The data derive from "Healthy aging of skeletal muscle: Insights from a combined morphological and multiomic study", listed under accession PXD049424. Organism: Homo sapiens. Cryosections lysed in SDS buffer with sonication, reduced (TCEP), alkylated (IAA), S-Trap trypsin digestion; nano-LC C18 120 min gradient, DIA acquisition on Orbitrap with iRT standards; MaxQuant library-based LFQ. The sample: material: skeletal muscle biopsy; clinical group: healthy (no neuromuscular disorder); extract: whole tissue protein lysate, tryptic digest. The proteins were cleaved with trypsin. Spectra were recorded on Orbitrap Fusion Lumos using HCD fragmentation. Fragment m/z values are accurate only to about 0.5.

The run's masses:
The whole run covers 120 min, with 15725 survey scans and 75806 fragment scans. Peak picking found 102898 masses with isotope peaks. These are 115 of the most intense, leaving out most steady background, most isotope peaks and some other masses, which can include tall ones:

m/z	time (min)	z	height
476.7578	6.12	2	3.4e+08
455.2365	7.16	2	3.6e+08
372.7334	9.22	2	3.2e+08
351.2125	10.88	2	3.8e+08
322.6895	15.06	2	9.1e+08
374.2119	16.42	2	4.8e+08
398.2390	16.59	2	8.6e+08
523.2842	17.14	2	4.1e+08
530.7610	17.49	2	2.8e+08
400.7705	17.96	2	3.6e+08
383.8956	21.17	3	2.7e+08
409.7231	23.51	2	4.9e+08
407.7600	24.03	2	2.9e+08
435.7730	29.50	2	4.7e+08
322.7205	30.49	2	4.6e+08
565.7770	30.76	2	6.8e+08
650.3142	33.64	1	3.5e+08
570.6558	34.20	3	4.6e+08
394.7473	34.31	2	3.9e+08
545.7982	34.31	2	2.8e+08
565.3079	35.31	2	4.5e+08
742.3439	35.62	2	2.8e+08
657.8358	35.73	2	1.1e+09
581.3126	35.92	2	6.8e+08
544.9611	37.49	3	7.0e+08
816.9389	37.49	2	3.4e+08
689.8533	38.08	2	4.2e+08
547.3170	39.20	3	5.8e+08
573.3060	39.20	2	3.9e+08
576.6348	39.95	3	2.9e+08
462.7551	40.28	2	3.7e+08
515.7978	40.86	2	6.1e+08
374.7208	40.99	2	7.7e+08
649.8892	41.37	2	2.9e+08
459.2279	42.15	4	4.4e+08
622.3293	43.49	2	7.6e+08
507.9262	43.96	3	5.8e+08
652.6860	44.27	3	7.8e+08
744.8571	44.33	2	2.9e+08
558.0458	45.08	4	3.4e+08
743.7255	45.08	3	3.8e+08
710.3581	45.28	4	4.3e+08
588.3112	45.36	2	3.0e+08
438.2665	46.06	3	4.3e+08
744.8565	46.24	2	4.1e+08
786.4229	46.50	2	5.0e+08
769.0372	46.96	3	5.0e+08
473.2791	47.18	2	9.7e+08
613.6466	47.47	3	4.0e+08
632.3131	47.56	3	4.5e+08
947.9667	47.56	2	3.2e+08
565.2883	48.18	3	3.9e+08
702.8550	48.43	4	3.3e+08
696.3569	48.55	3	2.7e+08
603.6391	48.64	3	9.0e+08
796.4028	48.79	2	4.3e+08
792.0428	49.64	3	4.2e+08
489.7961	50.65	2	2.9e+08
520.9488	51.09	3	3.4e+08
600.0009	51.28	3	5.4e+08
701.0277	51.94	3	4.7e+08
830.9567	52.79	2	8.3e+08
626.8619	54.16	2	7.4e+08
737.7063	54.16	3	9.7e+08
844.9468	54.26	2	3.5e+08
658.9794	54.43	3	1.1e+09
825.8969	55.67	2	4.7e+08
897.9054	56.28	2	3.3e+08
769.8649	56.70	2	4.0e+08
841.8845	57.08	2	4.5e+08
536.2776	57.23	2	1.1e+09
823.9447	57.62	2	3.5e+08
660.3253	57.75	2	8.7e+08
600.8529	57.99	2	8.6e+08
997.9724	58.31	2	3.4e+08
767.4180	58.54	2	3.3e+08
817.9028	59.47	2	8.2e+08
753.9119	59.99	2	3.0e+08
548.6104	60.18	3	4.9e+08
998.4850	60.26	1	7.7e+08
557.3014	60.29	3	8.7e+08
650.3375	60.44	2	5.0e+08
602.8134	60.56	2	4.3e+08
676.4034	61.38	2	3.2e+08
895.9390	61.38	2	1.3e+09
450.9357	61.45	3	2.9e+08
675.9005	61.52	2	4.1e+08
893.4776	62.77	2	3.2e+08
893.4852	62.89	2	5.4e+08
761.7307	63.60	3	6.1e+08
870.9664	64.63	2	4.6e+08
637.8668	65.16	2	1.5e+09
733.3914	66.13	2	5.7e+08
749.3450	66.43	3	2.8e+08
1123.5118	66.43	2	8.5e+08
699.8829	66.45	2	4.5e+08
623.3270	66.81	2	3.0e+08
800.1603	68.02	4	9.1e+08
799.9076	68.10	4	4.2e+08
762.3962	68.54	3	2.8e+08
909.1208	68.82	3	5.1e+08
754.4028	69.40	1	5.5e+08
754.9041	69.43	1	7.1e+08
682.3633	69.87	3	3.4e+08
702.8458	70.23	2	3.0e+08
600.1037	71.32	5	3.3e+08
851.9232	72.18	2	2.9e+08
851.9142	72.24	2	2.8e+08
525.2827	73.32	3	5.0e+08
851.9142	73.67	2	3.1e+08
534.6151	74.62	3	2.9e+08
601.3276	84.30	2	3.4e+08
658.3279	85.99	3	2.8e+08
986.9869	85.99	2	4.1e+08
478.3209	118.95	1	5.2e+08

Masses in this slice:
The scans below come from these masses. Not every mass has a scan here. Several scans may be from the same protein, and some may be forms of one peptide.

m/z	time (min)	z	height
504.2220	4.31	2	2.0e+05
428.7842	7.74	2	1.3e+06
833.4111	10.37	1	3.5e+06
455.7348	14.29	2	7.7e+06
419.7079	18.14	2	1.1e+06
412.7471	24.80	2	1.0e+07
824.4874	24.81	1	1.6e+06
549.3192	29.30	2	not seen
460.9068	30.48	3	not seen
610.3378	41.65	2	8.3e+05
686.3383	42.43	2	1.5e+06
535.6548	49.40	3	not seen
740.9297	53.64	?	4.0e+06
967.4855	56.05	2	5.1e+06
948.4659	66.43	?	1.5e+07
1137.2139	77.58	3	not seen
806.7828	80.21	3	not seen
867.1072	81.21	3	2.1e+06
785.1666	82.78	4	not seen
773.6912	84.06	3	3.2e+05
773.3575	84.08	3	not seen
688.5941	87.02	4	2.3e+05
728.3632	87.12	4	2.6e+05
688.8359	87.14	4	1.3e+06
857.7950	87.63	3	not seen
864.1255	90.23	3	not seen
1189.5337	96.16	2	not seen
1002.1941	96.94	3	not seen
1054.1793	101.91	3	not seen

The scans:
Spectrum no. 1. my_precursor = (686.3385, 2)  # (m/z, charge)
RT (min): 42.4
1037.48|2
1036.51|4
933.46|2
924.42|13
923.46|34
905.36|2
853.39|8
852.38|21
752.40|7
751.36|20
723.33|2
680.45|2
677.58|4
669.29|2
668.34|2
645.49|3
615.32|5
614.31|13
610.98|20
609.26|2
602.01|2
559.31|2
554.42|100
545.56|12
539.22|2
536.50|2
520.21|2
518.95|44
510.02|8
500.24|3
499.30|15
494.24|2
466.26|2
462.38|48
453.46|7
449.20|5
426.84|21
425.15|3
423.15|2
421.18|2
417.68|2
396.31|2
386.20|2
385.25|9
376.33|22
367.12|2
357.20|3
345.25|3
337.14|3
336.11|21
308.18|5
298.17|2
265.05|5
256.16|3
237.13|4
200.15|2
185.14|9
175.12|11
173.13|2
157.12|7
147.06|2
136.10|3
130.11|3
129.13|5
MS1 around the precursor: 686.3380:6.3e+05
Peak annotations:
y1 +R: 175.12
y3 +PL: 385.25
y4 +N: 499.30
y5 +D: 614.31
y6 +H: 751.36
y6²⁺: 376.33
y7 +T: 852.38
y7²⁺: 426.84
y8 +A: 923.46
y8²⁺: 462.38
y9 +L: 1036.51
y9²⁺: 518.95
y10²⁺ +A: 554.42
y11²⁺ +L: 610.98
b2 +C(triox)L: 265.05
b3 +A: 336.11
b4 +L: 449.20
b5 +A: 520.21
y1-H2O: 157.12
y8-H2O: 905.36
y10-H2O²⁺: 545.56
a2: 237.13
a3: 308.18
a4: 421.18
y3+i: 386.20
y4+i: 500.24
y5+i: 615.32
y6+i: 752.40
y7+i: 853.39
y8+i: 924.42
y9+i: 1037.48
Sequence: C(triox)LALATHDNPLR, probability 90%
Protein: Sarcoplasmic/endoplasmic reticulum calcium ATPase 2 (ATP2A2, P16615)

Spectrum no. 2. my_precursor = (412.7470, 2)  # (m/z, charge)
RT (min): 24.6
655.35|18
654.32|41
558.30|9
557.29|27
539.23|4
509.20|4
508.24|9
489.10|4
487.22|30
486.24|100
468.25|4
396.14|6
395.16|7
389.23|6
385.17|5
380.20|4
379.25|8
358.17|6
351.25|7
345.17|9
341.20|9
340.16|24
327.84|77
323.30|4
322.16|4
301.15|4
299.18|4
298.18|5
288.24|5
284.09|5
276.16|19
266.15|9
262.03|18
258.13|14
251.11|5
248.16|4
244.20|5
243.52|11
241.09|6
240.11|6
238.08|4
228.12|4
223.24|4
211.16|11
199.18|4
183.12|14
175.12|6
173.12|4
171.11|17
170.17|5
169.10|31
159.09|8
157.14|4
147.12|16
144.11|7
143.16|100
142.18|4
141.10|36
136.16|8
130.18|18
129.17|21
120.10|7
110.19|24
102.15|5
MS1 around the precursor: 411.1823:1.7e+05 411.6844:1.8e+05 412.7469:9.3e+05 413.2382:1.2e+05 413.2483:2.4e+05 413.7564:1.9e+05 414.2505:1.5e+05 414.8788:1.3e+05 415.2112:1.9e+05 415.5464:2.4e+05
Peak annotations:
y1 +K: 147.12
y2 +E: 276.16
y3 +I: 389.23
y4 +P: 486.24
y5 +A: 557.29
y6 +P: 654.32
y6²⁺: 327.84
b2 +GL: 171.11
y1-H2O: 129.17
y2-H2O: 258.13
y4-H2O: 468.25
y5-H2O: 539.23
a2: 143.16
a3: 240.11
y4+i: 487.22
y5+i: 558.30
y6+i: 655.35
Sequence: GLPAPIEK, probability 98%
Protein: Immunoglobulin heavy constant gamma 2 (IGHG2, P01859) (or a close relative)

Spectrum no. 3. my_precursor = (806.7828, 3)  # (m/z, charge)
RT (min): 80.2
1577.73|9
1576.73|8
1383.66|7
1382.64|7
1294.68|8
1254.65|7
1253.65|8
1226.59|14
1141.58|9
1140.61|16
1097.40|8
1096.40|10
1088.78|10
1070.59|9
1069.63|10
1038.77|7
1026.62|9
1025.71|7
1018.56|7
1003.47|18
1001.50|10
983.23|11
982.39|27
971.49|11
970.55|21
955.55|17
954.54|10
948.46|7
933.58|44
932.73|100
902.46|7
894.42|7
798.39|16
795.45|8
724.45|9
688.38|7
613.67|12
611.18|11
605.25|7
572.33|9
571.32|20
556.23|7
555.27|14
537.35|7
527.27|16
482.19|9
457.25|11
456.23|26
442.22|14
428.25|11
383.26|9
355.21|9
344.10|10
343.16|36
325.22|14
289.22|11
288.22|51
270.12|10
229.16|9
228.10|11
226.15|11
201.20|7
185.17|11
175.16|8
Peak annotations:
y1 +R: 175.16
y2 +I: 288.22
y5 +PAD: 571.32
y7 +KV: 798.39
y9 +GD: 970.55
y10 +V: 1069.63
y11 +A: 1140.61
y12 +I: 1253.65
y13 +E: 1382.64
y18²⁺: 932.73
y19²⁺ +V: 982.39
y20²⁺ +I: 1038.77
y21²⁺ +D: 1096.40
b2 +(fo)-AK: 228.10
b3 +D: 343.16
b4 +I: 456.23
b5 +V: 555.27
b7²⁺ +PG: 355.21
y2-H2O: 270.12
b3-H2O: 325.22
b5-H2O: 537.35
b10-H2O: 1018.56
a4: 428.25
a5: 527.27
y5+i: 572.33
y9+i: 971.49
y10+i: 1070.59
y11+i: 1141.58
y12+i: 1254.65
y13+i: 1383.66
Sequence: (fo)-AKDIVPGDIVEIAVGDKVPADIR, probability 60%; alternatively AK(fo)DIVPGDIVEIAVGDKVPADIR, probability 30%
Positional isomers that this scan does not fully resolve.
Protein: Sarcoplasmic/endoplasmic reticulum calcium ATPase 2 (ATP2A2, P16615)

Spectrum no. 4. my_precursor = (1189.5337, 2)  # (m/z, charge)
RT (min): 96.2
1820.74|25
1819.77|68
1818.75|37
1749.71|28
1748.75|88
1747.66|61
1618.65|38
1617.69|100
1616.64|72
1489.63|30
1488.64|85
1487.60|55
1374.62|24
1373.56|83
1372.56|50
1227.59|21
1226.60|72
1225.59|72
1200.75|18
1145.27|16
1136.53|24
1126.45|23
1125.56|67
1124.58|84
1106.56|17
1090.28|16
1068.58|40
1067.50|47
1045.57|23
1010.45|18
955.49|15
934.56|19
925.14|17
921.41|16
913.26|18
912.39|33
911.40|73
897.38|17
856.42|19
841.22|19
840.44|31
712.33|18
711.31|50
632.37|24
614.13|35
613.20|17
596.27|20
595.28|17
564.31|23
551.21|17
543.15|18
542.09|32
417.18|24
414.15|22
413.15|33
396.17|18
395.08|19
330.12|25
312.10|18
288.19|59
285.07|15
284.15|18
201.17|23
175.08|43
Peak annotations:
y1 +R: 175.08
y2 +I: 288.19
y3 +E: 417.18
y4 +F: 564.31
y5 +F: 711.31
y6 +E: 840.44
y7 +A: 911.40
y8 +V: 1010.45
y9 +G: 1067.50
y10 +G: 1124.58
y11 +T: 1225.59
y12 +F: 1372.56
y13 +D: 1487.60
y14 +E: 1616.64
y15 +M: 1747.66
y16 +A: 1818.75
b4: 330.12
y10-H2O: 1106.56
b4-H2O: 312.10
b5-H2O: 413.15
b6-H2O: 542.09
b7-H2O: 613.20
b7-NH3: 614.13
a3: 201.17
y5+i: 712.33
y7+i: 912.39
y9+i: 1068.58
y10+i: 1125.56
Sequence: GGNTTEAMEDFTGGVAEFFEIR, probability 99%
Protein: Calpain-3 (CAPN3, P20807)

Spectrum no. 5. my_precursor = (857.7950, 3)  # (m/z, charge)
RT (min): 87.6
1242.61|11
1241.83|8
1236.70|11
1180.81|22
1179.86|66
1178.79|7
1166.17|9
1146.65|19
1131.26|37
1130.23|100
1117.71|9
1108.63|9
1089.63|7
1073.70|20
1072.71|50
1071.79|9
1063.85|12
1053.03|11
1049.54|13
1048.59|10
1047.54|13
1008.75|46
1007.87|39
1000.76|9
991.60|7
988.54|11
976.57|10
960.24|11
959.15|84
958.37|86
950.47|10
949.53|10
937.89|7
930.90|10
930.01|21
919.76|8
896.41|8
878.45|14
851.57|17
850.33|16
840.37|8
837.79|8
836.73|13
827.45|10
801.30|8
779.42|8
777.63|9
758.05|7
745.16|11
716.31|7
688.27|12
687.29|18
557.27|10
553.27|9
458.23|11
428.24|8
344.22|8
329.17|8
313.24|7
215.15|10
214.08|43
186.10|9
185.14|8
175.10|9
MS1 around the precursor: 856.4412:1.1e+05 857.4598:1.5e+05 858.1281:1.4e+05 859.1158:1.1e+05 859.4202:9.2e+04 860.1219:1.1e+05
Peak annotations:
y1 +R: 175.10
y6: 851.57
y7 +V: 950.47
y8 +V: 1049.54
y11²⁺ +RLL: 716.31
y12²⁺ +G: 745.16
y13²⁺ +L: 801.30
y16²⁺ +GEA: 930.01
y17²⁺ +G: 958.37
y18²⁺ +V: 1007.87
y19²⁺ +E: 1072.71
y20²⁺ +D: 1130.23
y21²⁺ +V: 1179.86
y22²⁺ +N: 1236.70
b2 +VN: 214.08
b3 +V: 313.24
b4 +D: 428.24
b5 +E: 557.27
a2: 186.10
Sequence: VNVDEVGGEALGRLLVVYPWTQ(deam)R, probability 50%
Protein: Hemoglobin subunit beta (HBB, P68871) (or a close relative), if the peptide is right

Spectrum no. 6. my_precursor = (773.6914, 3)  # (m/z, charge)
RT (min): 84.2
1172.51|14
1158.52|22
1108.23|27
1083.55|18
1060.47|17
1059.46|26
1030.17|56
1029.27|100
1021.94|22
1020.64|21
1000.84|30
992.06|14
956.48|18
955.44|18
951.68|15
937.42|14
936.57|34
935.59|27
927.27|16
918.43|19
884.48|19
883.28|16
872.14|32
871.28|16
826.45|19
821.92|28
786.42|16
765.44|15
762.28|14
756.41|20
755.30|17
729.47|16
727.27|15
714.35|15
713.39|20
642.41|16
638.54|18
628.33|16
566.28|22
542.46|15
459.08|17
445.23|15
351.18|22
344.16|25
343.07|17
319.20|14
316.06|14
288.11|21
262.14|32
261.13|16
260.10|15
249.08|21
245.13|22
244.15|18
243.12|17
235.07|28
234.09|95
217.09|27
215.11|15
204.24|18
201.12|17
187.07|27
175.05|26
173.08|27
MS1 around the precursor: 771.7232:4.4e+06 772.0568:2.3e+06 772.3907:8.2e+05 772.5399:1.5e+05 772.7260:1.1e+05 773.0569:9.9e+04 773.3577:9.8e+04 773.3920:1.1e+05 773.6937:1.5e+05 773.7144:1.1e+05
Peak annotations:
y2 +GK: 204.24
y3 +F: 351.18
y5 +SQ: 566.28
y6 +F: 713.39
y7 +L: 826.45
y8 +E: 955.44
y9 +K: 1083.55
y11²⁺ +SL: 642.41
y14²⁺ +DDE: 821.92
y15²⁺ +V: 871.28
y17²⁺ +EE: 1000.84
y18²⁺ +G: 1029.27
b2 +NF: 262.14
b3 +G: 319.20
y2-NH3: 187.07
b2-H2O: 244.15
b2-NH3: 245.13
a2: 234.09
y9²⁺ or y14-H2O³⁺: 542.46
Sequence: NFGEEVDDESLKELFSQFGK with an M+1 precursor, probability 45%
Protein: Polyadenylate-binding protein 4 (PABPC4, Q13310), if the peptide is right

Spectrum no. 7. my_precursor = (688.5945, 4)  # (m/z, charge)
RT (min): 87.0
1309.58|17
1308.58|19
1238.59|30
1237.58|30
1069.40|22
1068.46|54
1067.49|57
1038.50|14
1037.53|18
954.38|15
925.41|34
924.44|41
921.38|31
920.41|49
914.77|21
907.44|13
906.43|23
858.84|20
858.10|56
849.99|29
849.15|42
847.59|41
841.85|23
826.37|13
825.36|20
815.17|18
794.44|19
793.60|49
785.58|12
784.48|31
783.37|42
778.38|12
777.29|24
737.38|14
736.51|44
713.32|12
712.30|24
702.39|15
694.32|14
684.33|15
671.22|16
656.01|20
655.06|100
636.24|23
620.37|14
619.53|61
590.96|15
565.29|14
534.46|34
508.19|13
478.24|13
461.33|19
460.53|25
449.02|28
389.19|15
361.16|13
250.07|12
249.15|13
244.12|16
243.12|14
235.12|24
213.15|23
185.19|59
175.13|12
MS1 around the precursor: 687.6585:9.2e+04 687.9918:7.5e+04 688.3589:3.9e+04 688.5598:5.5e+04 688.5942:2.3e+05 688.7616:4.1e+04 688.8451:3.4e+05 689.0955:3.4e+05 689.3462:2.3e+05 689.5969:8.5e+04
Peak annotations:
y1 +R: 175.13
y2 +W: 361.16
y3 +F: 508.19
y4 +Q: 636.24
y5 +F: 783.37
y6 +H: 920.41
y7 +F: 1067.49
y7²⁺: 534.46
y8²⁺ +I: 590.96
y9 +G: 1237.58
y9²⁺: 619.53
y10 +A: 1308.58
y10²⁺: 655.06
y11²⁺ +Y: 736.51
y12²⁺ +N: 793.60
y13²⁺ +E: 858.10
y14²⁺ +I: 914.77
b2 +VI: 213.15
b7²⁺: 389.19
b8 +F: 924.44
b9 +I: 1037.53
b8-H2O: 906.43
a2: 185.19
b7 or b14-H2O²⁺: 777.29
precursor-H2O⁴⁺: 684.33
y6+i: 921.38
b9+i: 1038.50
y10+i: 1309.58
Sequence: VIPHDQSFIENYAGIFHFQFWR, probability 99%
Protein: Calpain-3 (CAPN3, P20807)

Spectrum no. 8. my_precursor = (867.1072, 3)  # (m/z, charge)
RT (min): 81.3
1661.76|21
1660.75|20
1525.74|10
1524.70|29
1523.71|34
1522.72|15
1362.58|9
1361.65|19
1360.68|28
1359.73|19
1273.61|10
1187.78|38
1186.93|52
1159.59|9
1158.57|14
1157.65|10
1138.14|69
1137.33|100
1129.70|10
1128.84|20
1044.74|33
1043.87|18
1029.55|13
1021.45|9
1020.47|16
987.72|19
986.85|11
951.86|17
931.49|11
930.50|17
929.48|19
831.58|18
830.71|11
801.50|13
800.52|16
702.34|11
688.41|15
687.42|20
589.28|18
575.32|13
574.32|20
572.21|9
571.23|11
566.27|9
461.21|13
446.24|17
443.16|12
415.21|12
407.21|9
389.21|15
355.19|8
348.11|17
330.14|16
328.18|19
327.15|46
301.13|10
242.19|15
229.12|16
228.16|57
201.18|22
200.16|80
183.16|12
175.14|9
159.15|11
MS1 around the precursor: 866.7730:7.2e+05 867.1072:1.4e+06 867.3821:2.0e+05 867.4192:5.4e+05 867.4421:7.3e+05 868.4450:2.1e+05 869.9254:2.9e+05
Peak annotations:
y1 +R: 175.14
y3 +LT: 389.21
y4 +G: 446.24
y5 +Q(deam): 575.32
y8 +EII: 930.50
y9 +V: 1029.55
y10 +E: 1158.57
y11 +D: 1273.61
y12 +S: 1360.68
y13 +Y: 1523.71
y14 +H: 1660.75
y17²⁺ +GAL: 951.86
y18²⁺ +A: 986.85
y19²⁺ +N: 1043.87
y20²⁺ +W: 1137.33
y21²⁺ +V: 1186.93
b2 +NL: 228.16
b3 +V: 327.15
a2: 200.16
immonium W: 159.15
y8+i: 931.49
y10+i: 1159.59
y12+i: 1361.65
y13+i: 1524.70
y14+i: 1661.76
Sequence: NLVWNAGALHYSDEVEIIQ(deam)GLTR, probability 90%
Protein: Collagen alpha-1(VI) chain (COL6A1, P12109)

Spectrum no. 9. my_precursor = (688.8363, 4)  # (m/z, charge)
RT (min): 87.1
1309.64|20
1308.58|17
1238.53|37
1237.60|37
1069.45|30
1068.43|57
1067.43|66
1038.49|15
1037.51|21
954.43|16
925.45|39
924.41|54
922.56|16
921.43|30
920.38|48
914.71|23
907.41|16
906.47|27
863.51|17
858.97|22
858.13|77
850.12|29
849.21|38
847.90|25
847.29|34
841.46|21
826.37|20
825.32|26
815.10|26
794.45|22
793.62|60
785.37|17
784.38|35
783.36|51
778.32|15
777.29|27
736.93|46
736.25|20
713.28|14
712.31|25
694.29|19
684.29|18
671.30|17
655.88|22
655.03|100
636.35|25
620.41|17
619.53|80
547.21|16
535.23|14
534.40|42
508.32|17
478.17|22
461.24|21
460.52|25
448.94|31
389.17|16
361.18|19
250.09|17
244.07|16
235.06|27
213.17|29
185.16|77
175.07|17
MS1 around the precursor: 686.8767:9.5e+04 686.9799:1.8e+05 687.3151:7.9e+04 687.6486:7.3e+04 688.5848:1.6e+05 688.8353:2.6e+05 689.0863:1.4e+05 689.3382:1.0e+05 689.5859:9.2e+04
Against scan 7, this peptide measures about 0.97 Da heavier. The peaks in common include scan 7's y7²⁺, y9, y9²⁺, y10, y10²⁺, y11²⁺, y12²⁺ and y13²⁺.
Peak annotations:
y1 +R: 175.07
y2 +W: 361.18
y3 +F: 508.32
y4 +Q: 636.35
y5 +F: 783.36
y6 +H: 920.38
y7 +F: 1067.43
y7²⁺: 534.40
y9 +GI: 1237.60
y9²⁺: 619.53
y10 +A: 1308.58
y10²⁺: 655.03
y11²⁺ +Y: 736.25
y12²⁺ +N(deam): 793.62
y13²⁺ +E: 858.13
y19³⁺: 815.10
b2 +VI: 213.17
b7: 777.29
b7²⁺: 389.17
b8 +F: 924.41
b9 +I: 1037.51
a2: 185.16
precursor-H2O⁴⁺: 684.29
b7+i: 778.32
y6+i: 921.43
b8+i: 925.45
b9+i: 1038.49
y7+i: 1068.43
Sequence: VIPHDQSFIEN(deam)YAGIFHFQFWR, probability 50%; alternatively VIPHDQSFIENYAGIFHFQFWR with an M+1 precursor, probability 20%; alternatively VIPHDQ(deam)SFIENYAGIFHFQFWR, probability 15%
Protein: Calpain-3 (CAPN3, P20807)

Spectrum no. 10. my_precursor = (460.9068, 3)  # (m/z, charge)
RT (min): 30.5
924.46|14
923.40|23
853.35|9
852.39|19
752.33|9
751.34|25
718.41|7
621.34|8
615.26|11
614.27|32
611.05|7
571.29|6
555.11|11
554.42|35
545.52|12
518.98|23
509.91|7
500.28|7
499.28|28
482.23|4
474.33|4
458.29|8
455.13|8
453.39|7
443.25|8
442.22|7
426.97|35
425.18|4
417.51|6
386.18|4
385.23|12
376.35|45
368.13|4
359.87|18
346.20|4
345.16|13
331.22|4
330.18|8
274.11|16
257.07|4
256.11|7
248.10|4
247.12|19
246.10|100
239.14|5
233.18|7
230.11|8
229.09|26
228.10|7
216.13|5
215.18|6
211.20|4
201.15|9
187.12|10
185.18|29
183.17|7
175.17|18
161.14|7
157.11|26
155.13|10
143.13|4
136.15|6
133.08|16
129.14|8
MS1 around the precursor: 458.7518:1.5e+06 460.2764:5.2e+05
Relative to scan 1, this peptide measures about 9.04 Da heavier. The peaks in common include scan 1's y6, y6²⁺, y7, y7²⁺, y8, y9²⁺, y10²⁺ and y11²⁺. Moved by the same mass: that scan's b2 to 274.11, b3 to 345.16, b4 to 458.29.
Peak annotations:
y1 +R: 175.17
y3 +PL: 385.23
y4 +N: 499.28
y5 +D: 614.27
y6 +H: 751.34
y6²⁺: 376.35
y7 +T: 852.39
y7²⁺: 426.97
y8 +A: 923.40
y9²⁺ +L: 518.98
y10²⁺ +A: 554.42
y11²⁺ +L: 611.05
b2 +C(cam)L: 274.11
b3 +A: 345.16
b4 +L: 458.29
y1-H2O: 157.11
y4-NH3: 482.23
b2-H2O: 256.11
a1: 133.08
a2: 246.10
precursor-H2O³⁺: 455.13
y3+i: 386.18
y4+i: 500.28
y5+i: 615.26
y6+i: 752.33
y7+i: 853.35
y8+i: 924.46
Sequence: C(cam)LALATHDNPLR, probability 99%
Protein: Sarcoplasmic/endoplasmic reticulum calcium ATPase 2 (ATP2A2, P16615)

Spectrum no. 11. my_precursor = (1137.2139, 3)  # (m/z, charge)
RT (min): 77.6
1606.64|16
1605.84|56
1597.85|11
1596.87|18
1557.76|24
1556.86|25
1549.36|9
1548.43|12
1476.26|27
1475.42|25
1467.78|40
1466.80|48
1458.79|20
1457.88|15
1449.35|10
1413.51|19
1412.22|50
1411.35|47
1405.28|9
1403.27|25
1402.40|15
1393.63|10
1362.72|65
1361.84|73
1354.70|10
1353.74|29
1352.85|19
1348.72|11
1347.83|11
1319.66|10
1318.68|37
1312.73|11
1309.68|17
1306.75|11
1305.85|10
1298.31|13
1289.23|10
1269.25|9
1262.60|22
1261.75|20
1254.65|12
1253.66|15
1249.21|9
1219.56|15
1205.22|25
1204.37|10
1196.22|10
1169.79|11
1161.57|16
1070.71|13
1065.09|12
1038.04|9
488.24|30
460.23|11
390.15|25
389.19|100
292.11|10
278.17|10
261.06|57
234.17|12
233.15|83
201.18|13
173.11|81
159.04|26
Peak annotations:
y13: 1353.74
y25²⁺: 1219.56
b2 +SL: 201.18
b16: 1556.86
b25²⁺: 1161.57
y31-H2O²⁺: 1466.80
a2: 173.11
y13+i: 1354.70
b16+i: 1557.76
Sequence: SLEKGPSLSADMDGAPSSAVGPGLPPGEGPTGC(cam)RR with an M+2 precursor, probability 50%
Protein: Voltage-dependent N-type calcium channel subunit alpha-1B (CACNA1B, Q00975), if the peptide is right

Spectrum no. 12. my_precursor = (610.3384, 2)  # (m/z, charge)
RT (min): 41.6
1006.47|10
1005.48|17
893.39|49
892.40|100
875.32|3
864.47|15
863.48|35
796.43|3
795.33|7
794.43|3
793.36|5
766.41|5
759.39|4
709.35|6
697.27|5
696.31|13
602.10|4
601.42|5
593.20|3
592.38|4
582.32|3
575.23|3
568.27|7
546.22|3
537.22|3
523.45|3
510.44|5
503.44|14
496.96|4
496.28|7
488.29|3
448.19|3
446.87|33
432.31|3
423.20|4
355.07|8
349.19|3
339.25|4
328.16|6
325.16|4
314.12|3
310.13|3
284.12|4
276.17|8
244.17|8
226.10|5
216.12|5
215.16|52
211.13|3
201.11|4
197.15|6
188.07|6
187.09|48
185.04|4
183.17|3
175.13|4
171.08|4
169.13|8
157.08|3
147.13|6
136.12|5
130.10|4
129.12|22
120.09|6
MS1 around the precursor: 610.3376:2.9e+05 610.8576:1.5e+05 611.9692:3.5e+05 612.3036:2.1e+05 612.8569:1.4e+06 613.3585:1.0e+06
Peak annotations:
y1 +R: 175.13
y2 +T: 276.17
y4 +YE: 568.27
y5 +Q: 696.31
y6 +V: 795.33
y7 +P: 892.40
y7²⁺: 446.87
y8 +I: 1005.48
y8²⁺: 503.44
b2 +TI: 215.16
b3 +I: 328.16
y1-H2O: 157.08
b2-H2O: 197.15
b3-H2O: 310.13
a2: 187.09
a5: 496.28
immonium Y: 136.12
y5+i: 697.27
y6+i: 796.43
y7+i: 893.39
y8+i: 1006.47
Sequence: TIIPVQYETR, probability 99%
Protein: Calpain-3 (CAPN3, P20807)

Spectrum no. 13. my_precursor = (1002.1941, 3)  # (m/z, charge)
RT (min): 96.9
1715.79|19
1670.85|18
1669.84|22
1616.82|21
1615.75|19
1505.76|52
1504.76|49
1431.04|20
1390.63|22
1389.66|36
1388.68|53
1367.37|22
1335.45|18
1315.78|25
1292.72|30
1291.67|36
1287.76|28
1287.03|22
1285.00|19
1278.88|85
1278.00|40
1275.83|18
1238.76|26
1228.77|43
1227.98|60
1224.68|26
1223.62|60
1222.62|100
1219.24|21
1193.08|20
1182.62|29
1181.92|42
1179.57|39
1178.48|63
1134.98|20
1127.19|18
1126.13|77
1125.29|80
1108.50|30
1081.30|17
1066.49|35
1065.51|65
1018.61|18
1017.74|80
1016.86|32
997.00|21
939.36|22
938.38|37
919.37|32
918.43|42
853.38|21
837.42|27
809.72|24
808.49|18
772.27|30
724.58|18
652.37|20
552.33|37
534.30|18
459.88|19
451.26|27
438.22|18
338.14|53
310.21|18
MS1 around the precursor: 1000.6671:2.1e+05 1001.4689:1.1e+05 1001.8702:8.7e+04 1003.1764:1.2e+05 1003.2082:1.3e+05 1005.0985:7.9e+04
Peak annotations:
b5: 438.22
b18: 1669.84
b18+i: 1670.85
Sequence: SPGPVPHPAQSKATEAGGGNPSGIYSAIISR with an M+1 precursor, probability 30%
Protein: Calpain-3 (CAPN3, P20807), if the peptide is right

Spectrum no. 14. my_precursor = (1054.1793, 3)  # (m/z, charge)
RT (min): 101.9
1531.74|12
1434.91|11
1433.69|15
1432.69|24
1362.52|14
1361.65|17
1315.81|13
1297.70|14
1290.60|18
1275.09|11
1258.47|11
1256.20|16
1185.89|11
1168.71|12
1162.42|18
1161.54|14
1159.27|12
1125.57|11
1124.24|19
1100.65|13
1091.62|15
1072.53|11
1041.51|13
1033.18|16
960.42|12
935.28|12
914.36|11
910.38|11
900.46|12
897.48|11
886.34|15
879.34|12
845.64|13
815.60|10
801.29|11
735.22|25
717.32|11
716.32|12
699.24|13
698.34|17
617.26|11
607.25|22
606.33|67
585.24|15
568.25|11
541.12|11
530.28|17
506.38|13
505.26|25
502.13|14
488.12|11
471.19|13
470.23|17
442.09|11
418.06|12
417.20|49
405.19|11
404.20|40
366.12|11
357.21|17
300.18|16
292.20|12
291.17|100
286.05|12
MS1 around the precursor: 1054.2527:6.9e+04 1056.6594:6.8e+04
Peak annotations:
y3 +GSK: 291.17
y4 +I: 404.20
y5 +T: 505.26
y6 +T: 606.33
y8 +C(triox)E: 886.34
y10 +KF: 1161.54
y11 +E: 1290.60
y12 +A: 1361.65
y13 +A: 1432.69
y14 +V: 1531.74
y20²⁺: 1072.53
b4: 417.20
b5 +I: 530.28
b6 +S: 617.26
b7 +V: 716.32
b9 +LM: 960.42
b16²⁺: 815.60
b18²⁺ +VA: 900.46
b7-H2O: 698.34
b13-H2O: 1297.70
y4+i: 405.19
b4+i: 418.06
y6+i: 607.25
y12+i: 1362.52
y13+i: 1433.69
Sequence: MGIDISVLMGANIANEVAAEKFC(triox)ETTIGSK, probability 90%
Protein: Glycerol-3-phosphate dehydrogenase 1-like protein (GPD1L, Q8N335)

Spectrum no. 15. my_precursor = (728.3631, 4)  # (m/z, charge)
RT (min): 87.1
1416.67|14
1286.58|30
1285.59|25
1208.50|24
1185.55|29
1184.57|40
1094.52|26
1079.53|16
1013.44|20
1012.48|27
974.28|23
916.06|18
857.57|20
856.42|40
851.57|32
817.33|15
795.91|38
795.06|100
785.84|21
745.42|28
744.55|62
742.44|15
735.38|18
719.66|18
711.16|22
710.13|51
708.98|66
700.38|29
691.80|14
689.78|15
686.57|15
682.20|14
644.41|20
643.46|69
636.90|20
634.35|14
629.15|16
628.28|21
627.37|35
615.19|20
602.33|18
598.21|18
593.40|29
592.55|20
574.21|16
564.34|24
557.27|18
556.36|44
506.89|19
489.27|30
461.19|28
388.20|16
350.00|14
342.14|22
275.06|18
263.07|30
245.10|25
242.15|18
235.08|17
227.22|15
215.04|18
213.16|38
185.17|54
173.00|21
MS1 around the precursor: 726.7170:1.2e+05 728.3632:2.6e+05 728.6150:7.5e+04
Peak annotations:
y2 +KK: 275.06
y3 +L: 388.20
y5 +PA: 556.36
y6 +A: 627.37
y7 +D: 742.44
y8 +N: 856.42
y10 +GV: 1012.48
y10²⁺: 506.89
y11²⁺ +D: 564.34
y12 +G: 1184.57
y13 +T: 1285.59
y13²⁺: 643.46
y14 +M: 1416.67
y14²⁺: 708.98
y15²⁺ +A: 744.55
y16²⁺ +T: 795.06
y17²⁺ +I: 851.57
y18²⁺ +E: 916.06
b2 +IV: 213.16
b3 +E: 342.14
b4 +F: 489.27
b4²⁺: 245.10
b5 +L: 602.33
b7 +QS: 817.33
b9 +FD: 1079.53
b10 +E: 1208.50
y13-H2O²⁺: 634.35
y15-H2O²⁺: 735.38
y16-H2O²⁺: 785.84
a2: 185.17
a4: 461.19
y5+i: 557.27
y8+i: 857.57
y10+i: 1013.44
y12+i: 1185.55
Sequence: IVEFLQSFDEITAMTGDGVNDAPALKK with an M+1 precursor, probability 40%; alternatively IVEFLQ(deam)SFDEITAMTGDGVNDAPALKK, probability 35%
Protein: Sarcoplasmic/endoplasmic reticulum calcium ATPase 2 (ATP2A2, P16615), if the peptide is right

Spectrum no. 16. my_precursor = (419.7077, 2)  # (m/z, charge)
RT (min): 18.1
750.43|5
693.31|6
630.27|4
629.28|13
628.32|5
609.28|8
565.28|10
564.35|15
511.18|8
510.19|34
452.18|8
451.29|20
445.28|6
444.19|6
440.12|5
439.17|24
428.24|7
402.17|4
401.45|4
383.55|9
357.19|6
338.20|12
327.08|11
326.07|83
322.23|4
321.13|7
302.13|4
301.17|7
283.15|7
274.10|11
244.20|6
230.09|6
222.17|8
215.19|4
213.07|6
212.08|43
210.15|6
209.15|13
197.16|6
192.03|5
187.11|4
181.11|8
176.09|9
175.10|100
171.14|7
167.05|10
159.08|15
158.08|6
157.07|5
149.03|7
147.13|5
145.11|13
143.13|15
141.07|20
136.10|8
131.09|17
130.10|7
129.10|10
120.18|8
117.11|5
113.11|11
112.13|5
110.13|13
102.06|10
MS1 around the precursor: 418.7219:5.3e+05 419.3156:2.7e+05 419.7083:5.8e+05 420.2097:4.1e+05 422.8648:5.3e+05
Peak annotations:
y1 +R: 175.10
y2 +C(triox): 326.07
y3 +I: 439.17
y4 +A: 510.19
y5 +V: 609.28
b2 +GT: 159.08
b3 +A: 230.09
y1-H2O: 157.07
y1-NH3: 158.08
b2-H2O: 141.07
b3-H2O: 212.08
a2: 131.09
a4: 301.17
y3+i: 440.12
y4+i: 511.18
Sequence: GTAVAIC(triox)R, probability 90%
Protein: Sarcoplasmic/endoplasmic reticulum calcium ATPase 2 (ATP2A2, P16615) (or a close relative)

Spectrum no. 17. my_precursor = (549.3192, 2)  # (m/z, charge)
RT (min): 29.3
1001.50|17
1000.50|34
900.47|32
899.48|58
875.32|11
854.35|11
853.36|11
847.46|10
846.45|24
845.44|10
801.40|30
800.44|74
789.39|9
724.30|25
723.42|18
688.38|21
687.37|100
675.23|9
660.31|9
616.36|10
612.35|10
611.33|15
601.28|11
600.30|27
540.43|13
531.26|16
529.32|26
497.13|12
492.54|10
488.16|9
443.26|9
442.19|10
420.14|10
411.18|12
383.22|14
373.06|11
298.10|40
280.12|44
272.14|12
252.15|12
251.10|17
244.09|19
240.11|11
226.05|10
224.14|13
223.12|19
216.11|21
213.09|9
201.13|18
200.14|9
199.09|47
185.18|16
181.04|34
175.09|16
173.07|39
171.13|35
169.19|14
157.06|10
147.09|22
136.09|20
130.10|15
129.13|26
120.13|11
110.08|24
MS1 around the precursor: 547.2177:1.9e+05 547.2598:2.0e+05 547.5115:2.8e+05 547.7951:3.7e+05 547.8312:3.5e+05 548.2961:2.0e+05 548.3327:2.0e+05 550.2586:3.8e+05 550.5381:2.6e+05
Peak annotations:
y1 +R: 175.09
y2 +P: 272.14
y4 +VA: 442.19
y5 +S: 529.32
y6 +A: 600.30
y7 +S: 687.37
y8 +I: 800.44
y9 +V: 899.48
y10 +T: 1000.50
b2 +PT: 199.09
b3 +V: 298.10
b4 +I: 411.18
y1-H2O: 157.06
b2-H2O: 181.04
b3-H2O: 280.12
a2: 171.13
a4: 383.22
precursor-H2O²⁺: 540.43
y6+i: 601.28
y7+i: 688.38
y8+i: 801.40
y9+i: 900.47
y10+i: 1001.50
Sequence: PTVISASVAPR, probability 99%
Protein: Calpain-3 (CAPN3, P20807)

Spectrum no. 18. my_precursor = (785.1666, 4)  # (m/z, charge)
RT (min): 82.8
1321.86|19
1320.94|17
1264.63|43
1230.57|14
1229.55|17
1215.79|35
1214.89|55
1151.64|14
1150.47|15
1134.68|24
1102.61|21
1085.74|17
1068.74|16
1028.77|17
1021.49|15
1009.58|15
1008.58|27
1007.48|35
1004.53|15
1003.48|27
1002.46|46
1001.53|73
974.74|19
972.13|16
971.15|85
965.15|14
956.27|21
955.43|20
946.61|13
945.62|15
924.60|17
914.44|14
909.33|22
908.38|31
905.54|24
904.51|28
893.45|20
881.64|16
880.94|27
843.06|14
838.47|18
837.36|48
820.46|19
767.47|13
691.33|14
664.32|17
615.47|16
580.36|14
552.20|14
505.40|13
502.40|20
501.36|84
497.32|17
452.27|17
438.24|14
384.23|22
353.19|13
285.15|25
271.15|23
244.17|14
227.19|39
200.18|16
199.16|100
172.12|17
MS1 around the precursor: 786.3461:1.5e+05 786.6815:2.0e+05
Peak annotations:
y3 +YQK: 438.24
y5 +AA: 580.36
y8 +PVQ: 904.51
y9 +P: 1001.53
y9²⁺: 501.36
y10 +T: 1102.61
y16²⁺: 924.60
y18²⁺ +AH: 1028.77
y21²⁺ +C(cam)VL: 1214.89
y22²⁺ +V: 1264.63
y23²⁺ +L: 1320.94
y23³⁺: 880.94
y26³⁺ +GNV: 971.15
b2 +LL: 227.19
b5 +GNV: 497.32
b19²⁺: 1068.74
a2: 199.16
y6-NH3 or b7-H2O: 691.33
y20²⁺ or b11-H2O: 1134.68
y9+i: 1002.46
Sequence: LLGNVLVC(cam)VLAHHFGKEFTPPVQAAYQK with an M+1 precursor, probability 30%; alternatively LLGNVLVC(cam)VLAHHFGKEFTPPVQ(deam)AAYQK, probability 15%; alternatively LLGN(deam)VLVC(cam)VLAHHFGKEFTPPVQAAYQK, probability 15%
Protein: Hemoglobin subunit beta (HBB, P68871) (or a close relative), if the peptide is right

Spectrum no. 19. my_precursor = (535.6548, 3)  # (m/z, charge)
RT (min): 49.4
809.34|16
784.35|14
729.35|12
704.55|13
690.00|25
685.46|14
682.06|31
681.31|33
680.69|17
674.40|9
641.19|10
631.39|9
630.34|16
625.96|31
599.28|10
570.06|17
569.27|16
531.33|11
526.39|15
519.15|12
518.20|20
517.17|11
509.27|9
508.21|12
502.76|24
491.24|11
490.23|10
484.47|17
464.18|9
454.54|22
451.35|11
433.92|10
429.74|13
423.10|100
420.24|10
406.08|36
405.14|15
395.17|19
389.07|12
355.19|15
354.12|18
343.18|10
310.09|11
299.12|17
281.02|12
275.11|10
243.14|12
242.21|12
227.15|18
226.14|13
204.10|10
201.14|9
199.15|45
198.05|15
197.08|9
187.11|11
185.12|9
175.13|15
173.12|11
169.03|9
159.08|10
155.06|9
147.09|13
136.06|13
Peak annotations:
y1 +K: 147.09
y2 +G: 204.10
y3 +A: 275.11
y6 +NAA: 531.33
y7 +V: 630.34
y8 +V: 729.35
y9²⁺ +H: 433.92
y10²⁺ +T: 484.47
y12²⁺ +GI: 569.27
y13²⁺ +L: 625.96
y14²⁺ +Q: 690.00
b2 +LI: 227.15
a2: 199.15
Sequence: LIQLGITHVVNAAAGK, probability 99%
Protein: Dual specificity protein phosphatase 13B (DUSP13B, Q9UII6)

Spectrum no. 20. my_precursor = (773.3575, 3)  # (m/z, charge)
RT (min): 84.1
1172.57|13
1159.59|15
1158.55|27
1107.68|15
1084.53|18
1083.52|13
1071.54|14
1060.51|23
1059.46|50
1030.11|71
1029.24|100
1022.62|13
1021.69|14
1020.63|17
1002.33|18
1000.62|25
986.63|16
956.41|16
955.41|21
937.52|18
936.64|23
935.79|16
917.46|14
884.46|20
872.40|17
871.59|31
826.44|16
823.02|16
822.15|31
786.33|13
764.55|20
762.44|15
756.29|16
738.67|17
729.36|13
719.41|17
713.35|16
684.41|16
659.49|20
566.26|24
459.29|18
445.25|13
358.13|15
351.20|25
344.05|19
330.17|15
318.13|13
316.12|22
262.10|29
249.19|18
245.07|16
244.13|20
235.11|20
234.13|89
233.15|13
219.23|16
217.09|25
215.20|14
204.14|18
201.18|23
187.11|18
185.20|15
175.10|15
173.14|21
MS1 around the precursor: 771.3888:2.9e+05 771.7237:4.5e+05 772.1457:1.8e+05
Peak annotations:
y2 +GK: 204.14
y3 +F: 351.20
y5 +SQ: 566.26
y6 +F: 713.35
y7 +L: 826.44
y8 +E: 955.41
y9 +K: 1083.52
y13²⁺: 764.55
y14²⁺ +D: 822.15
y15²⁺ +V: 871.59
y16²⁺ +E: 935.79
y17²⁺ +E: 1000.62
y18²⁺ +G: 1029.24
b2 +NF: 262.10
y2-NH3: 187.11
b2-H2O: 244.13
a2: 234.13
y8+i: 956.41
Sequence: NFGEEVDDESLKELFSQFGK, probability 90%
Protein: Polyadenylate-binding protein 4 (PABPC4, Q13310)

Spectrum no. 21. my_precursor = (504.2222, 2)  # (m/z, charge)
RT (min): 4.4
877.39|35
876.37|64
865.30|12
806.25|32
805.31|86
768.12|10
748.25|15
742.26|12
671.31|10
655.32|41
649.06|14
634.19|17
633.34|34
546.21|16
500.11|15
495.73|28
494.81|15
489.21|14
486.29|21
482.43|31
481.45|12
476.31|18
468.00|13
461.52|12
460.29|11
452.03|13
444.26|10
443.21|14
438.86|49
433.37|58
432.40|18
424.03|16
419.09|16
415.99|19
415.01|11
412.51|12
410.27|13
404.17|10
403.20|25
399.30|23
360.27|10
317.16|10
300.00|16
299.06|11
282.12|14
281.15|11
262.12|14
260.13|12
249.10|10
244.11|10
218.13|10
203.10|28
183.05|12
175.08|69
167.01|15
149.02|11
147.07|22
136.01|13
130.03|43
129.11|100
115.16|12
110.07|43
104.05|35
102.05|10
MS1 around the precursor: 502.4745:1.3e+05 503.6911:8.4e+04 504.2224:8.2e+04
Peak annotations:
y2 +SR: 262.12
y3 +H: 399.30
y4 +F: 546.21
y5 +S: 633.34
y5²⁺: 317.16
y6 +D: 748.25
y7 +G: 805.31
y7²⁺: 403.20
y8 +A: 876.37
y8²⁺: 438.86
b2 +MA: 203.10
b3 +G: 260.13
y2-H2O: 244.11
y1 or a2: 175.08
immonium H: 110.07
y5+i: 634.19
y7+i: 806.25
y8+i: 877.39
Sequence: MAGDSFHSR, probability 99%
Protein: Actin-binding LIM protein 2 (ABLIM2, Q6H8Q1)

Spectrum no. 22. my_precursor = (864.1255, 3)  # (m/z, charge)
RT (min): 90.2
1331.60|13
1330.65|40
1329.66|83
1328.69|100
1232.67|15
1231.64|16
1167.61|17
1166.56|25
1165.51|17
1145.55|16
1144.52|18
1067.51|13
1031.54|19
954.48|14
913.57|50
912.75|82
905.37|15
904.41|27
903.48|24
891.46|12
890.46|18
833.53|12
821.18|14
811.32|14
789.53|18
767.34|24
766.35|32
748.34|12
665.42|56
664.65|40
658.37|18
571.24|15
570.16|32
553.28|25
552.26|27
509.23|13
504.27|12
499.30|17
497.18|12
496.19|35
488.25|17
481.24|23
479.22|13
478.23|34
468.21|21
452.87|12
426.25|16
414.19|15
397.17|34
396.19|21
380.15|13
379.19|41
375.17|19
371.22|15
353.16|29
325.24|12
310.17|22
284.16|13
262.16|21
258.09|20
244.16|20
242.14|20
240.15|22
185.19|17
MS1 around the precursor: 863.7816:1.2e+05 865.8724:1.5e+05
Peak annotations:
y2 +DK: 262.16
y3 +L: 375.17
y4 +L: 488.25
y6 +GL: 658.37
y7 +M: 789.53
y8 +N: 903.48
y9 +Q: 1031.54
y11 +SL: 1231.64
y12 +P: 1328.69
y12²⁺: 664.65
y17²⁺: 912.75
y22²⁺: 1166.56
b2 +EQ: 258.09
b3 +L: 371.22
b4 +Q: 499.30
b5 +A: 570.16
b7 +PV: 766.35
b2-H2O: 240.15
b3-H2O: 353.16
b4-H2O: 481.24
b5-H2O: 552.26
b7-H2O: 748.34
y10 or b11-H2O: 1144.52
b5+i: 571.24
y11+i: 1232.67
y12+i: 1329.66
Sequence: EQLQAPVPPDSVPSLQNMGLLLDK with an M+1 precursor, probability 90%
Protein: Pre-B-cell leukemia transcription factor-interacting protein 1 (PBXIP1, Q96AQ6)

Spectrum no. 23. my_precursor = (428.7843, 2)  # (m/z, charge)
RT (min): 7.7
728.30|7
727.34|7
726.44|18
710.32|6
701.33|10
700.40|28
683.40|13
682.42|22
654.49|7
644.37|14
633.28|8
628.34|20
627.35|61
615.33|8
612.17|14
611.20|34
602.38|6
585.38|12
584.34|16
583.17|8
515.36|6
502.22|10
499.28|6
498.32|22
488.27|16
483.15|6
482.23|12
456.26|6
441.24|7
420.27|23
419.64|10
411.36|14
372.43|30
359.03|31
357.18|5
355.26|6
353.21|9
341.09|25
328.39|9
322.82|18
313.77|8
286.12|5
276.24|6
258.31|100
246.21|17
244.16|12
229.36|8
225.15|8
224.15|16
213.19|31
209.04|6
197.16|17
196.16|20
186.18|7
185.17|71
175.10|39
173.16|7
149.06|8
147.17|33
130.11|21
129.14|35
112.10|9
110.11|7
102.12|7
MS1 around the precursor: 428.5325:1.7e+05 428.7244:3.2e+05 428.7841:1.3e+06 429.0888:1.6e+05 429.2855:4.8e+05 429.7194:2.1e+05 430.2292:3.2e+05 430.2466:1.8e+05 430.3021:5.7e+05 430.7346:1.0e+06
Peak annotations:
y1 +K: 147.17
y2 +V: 246.21
y3 +L: 359.03
y4 +R: 515.36
y4²⁺: 258.31
b4: 498.32
b5 +L: 611.20
b6 +V: 710.32
y1-H2O: 129.14
precursor-H2O²⁺: 419.64
b4+i: 499.28
b5+i: 612.17
Sequence: DLIRLVK, probability 60%; alternatively VLRELVK, probability 20%
Another sequence also explains some of the peaks.

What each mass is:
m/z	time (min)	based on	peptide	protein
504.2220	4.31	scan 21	MAGDSFHSR	ABLIM2
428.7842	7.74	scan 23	DLIRLVK (uncertain)	-
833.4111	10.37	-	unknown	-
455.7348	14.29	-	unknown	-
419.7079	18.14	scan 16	GTAVAIC(triox)R	ATP2A2 (or a close relative)
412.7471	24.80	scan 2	GLPAPIEK	IGHG2 (or a close relative)
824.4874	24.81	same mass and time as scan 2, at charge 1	GLPAPIEK	IGHG2 (or a close relative)
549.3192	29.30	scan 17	PTVISASVAPR	CAPN3
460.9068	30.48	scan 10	C(cam)LALATHDNPLR	ATP2A2
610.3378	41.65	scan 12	TIIPVQYETR	CAPN3
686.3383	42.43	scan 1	C(triox)LALATHDNPLR	ATP2A2
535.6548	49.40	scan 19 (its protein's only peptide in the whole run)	LIQLGITHVVNAAAGK	DUSP13B (rests on one peptide)
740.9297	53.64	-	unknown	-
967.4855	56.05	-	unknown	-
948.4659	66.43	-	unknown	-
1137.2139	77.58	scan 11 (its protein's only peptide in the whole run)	SLEKGPSLSADMDGAPSSAVGPGLPPGEGPTGC(cam)RR with an M+2 precursor (uncertain)	CACNA1B, if the peptide is right (rests on one peptide)
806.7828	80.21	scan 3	(fo)-AKDIVPGDIVEIAVGDKVPADIR (site uncertain)	ATP2A2
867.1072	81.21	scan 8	NLVWNAGALHYSDEVEIIQ(deam)GLTR	COL6A1
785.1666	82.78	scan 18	LLGNVLVC(cam)VLAHHFGKEFTPPVQAAYQK with an M+1 precursor (only a guess)	HBB (or a close relative), if the peptide is right
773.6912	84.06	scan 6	NFGEEVDDESLKELFSQFGK with an M+1 precursor (only a guess)	PABPC4, if the peptide is right
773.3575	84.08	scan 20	NFGEEVDDESLKELFSQFGK	PABPC4
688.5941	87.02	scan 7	VIPHDQSFIENYAGIFHFQFWR	CAPN3
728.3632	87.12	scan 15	IVEFLQSFDEITAMTGDGVNDAPALKK with an M+1 precursor (only a guess)	ATP2A2, if the peptide is right
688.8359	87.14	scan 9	VIPHDQSFIEN(deam)YAGIFHFQFWR (modification uncertain)	CAPN3
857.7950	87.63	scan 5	VNVDEVGGEALGRLLVVYPWTQ(deam)R (uncertain)	HBB (or a close relative), if the peptide is right
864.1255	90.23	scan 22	EQLQAPVPPDSVPSLQNMGLLLDK with an M+1 precursor	PBXIP1
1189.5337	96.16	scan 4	GGNTTEAMEDFTGGVAEFFEIR	CAPN3
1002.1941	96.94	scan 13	SPGPVPHPAQSKATEAGGGNPSGIYSAIISR with an M+1 precursor (only a guess)	CAPN3, if the peptide is right
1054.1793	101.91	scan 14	MGIDISVLMGANIANEVAAEKFC(triox)ETTIGSK	GPD1L

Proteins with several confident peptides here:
- Scans 1, 3, 10 and 16: 3 peptides of Sarcoplasmic/endoplasmic reticulum calcium ATPase 2 (ATP2A2, P16615). These scans cover residues 142-164, 560-571 and 629-636 of its 1042 residues. 1 of the peptides could also come from a close relative. Scan 15 may belong here too.
- Scans 4, 7, 9, 12 and 17: 4 peptides of Calpain-3 (CAPN3, P20807). These scans cover residues 2-12, 148-169, 221-242 and 316-325 of its 821 residues. Scan 13 may belong here too.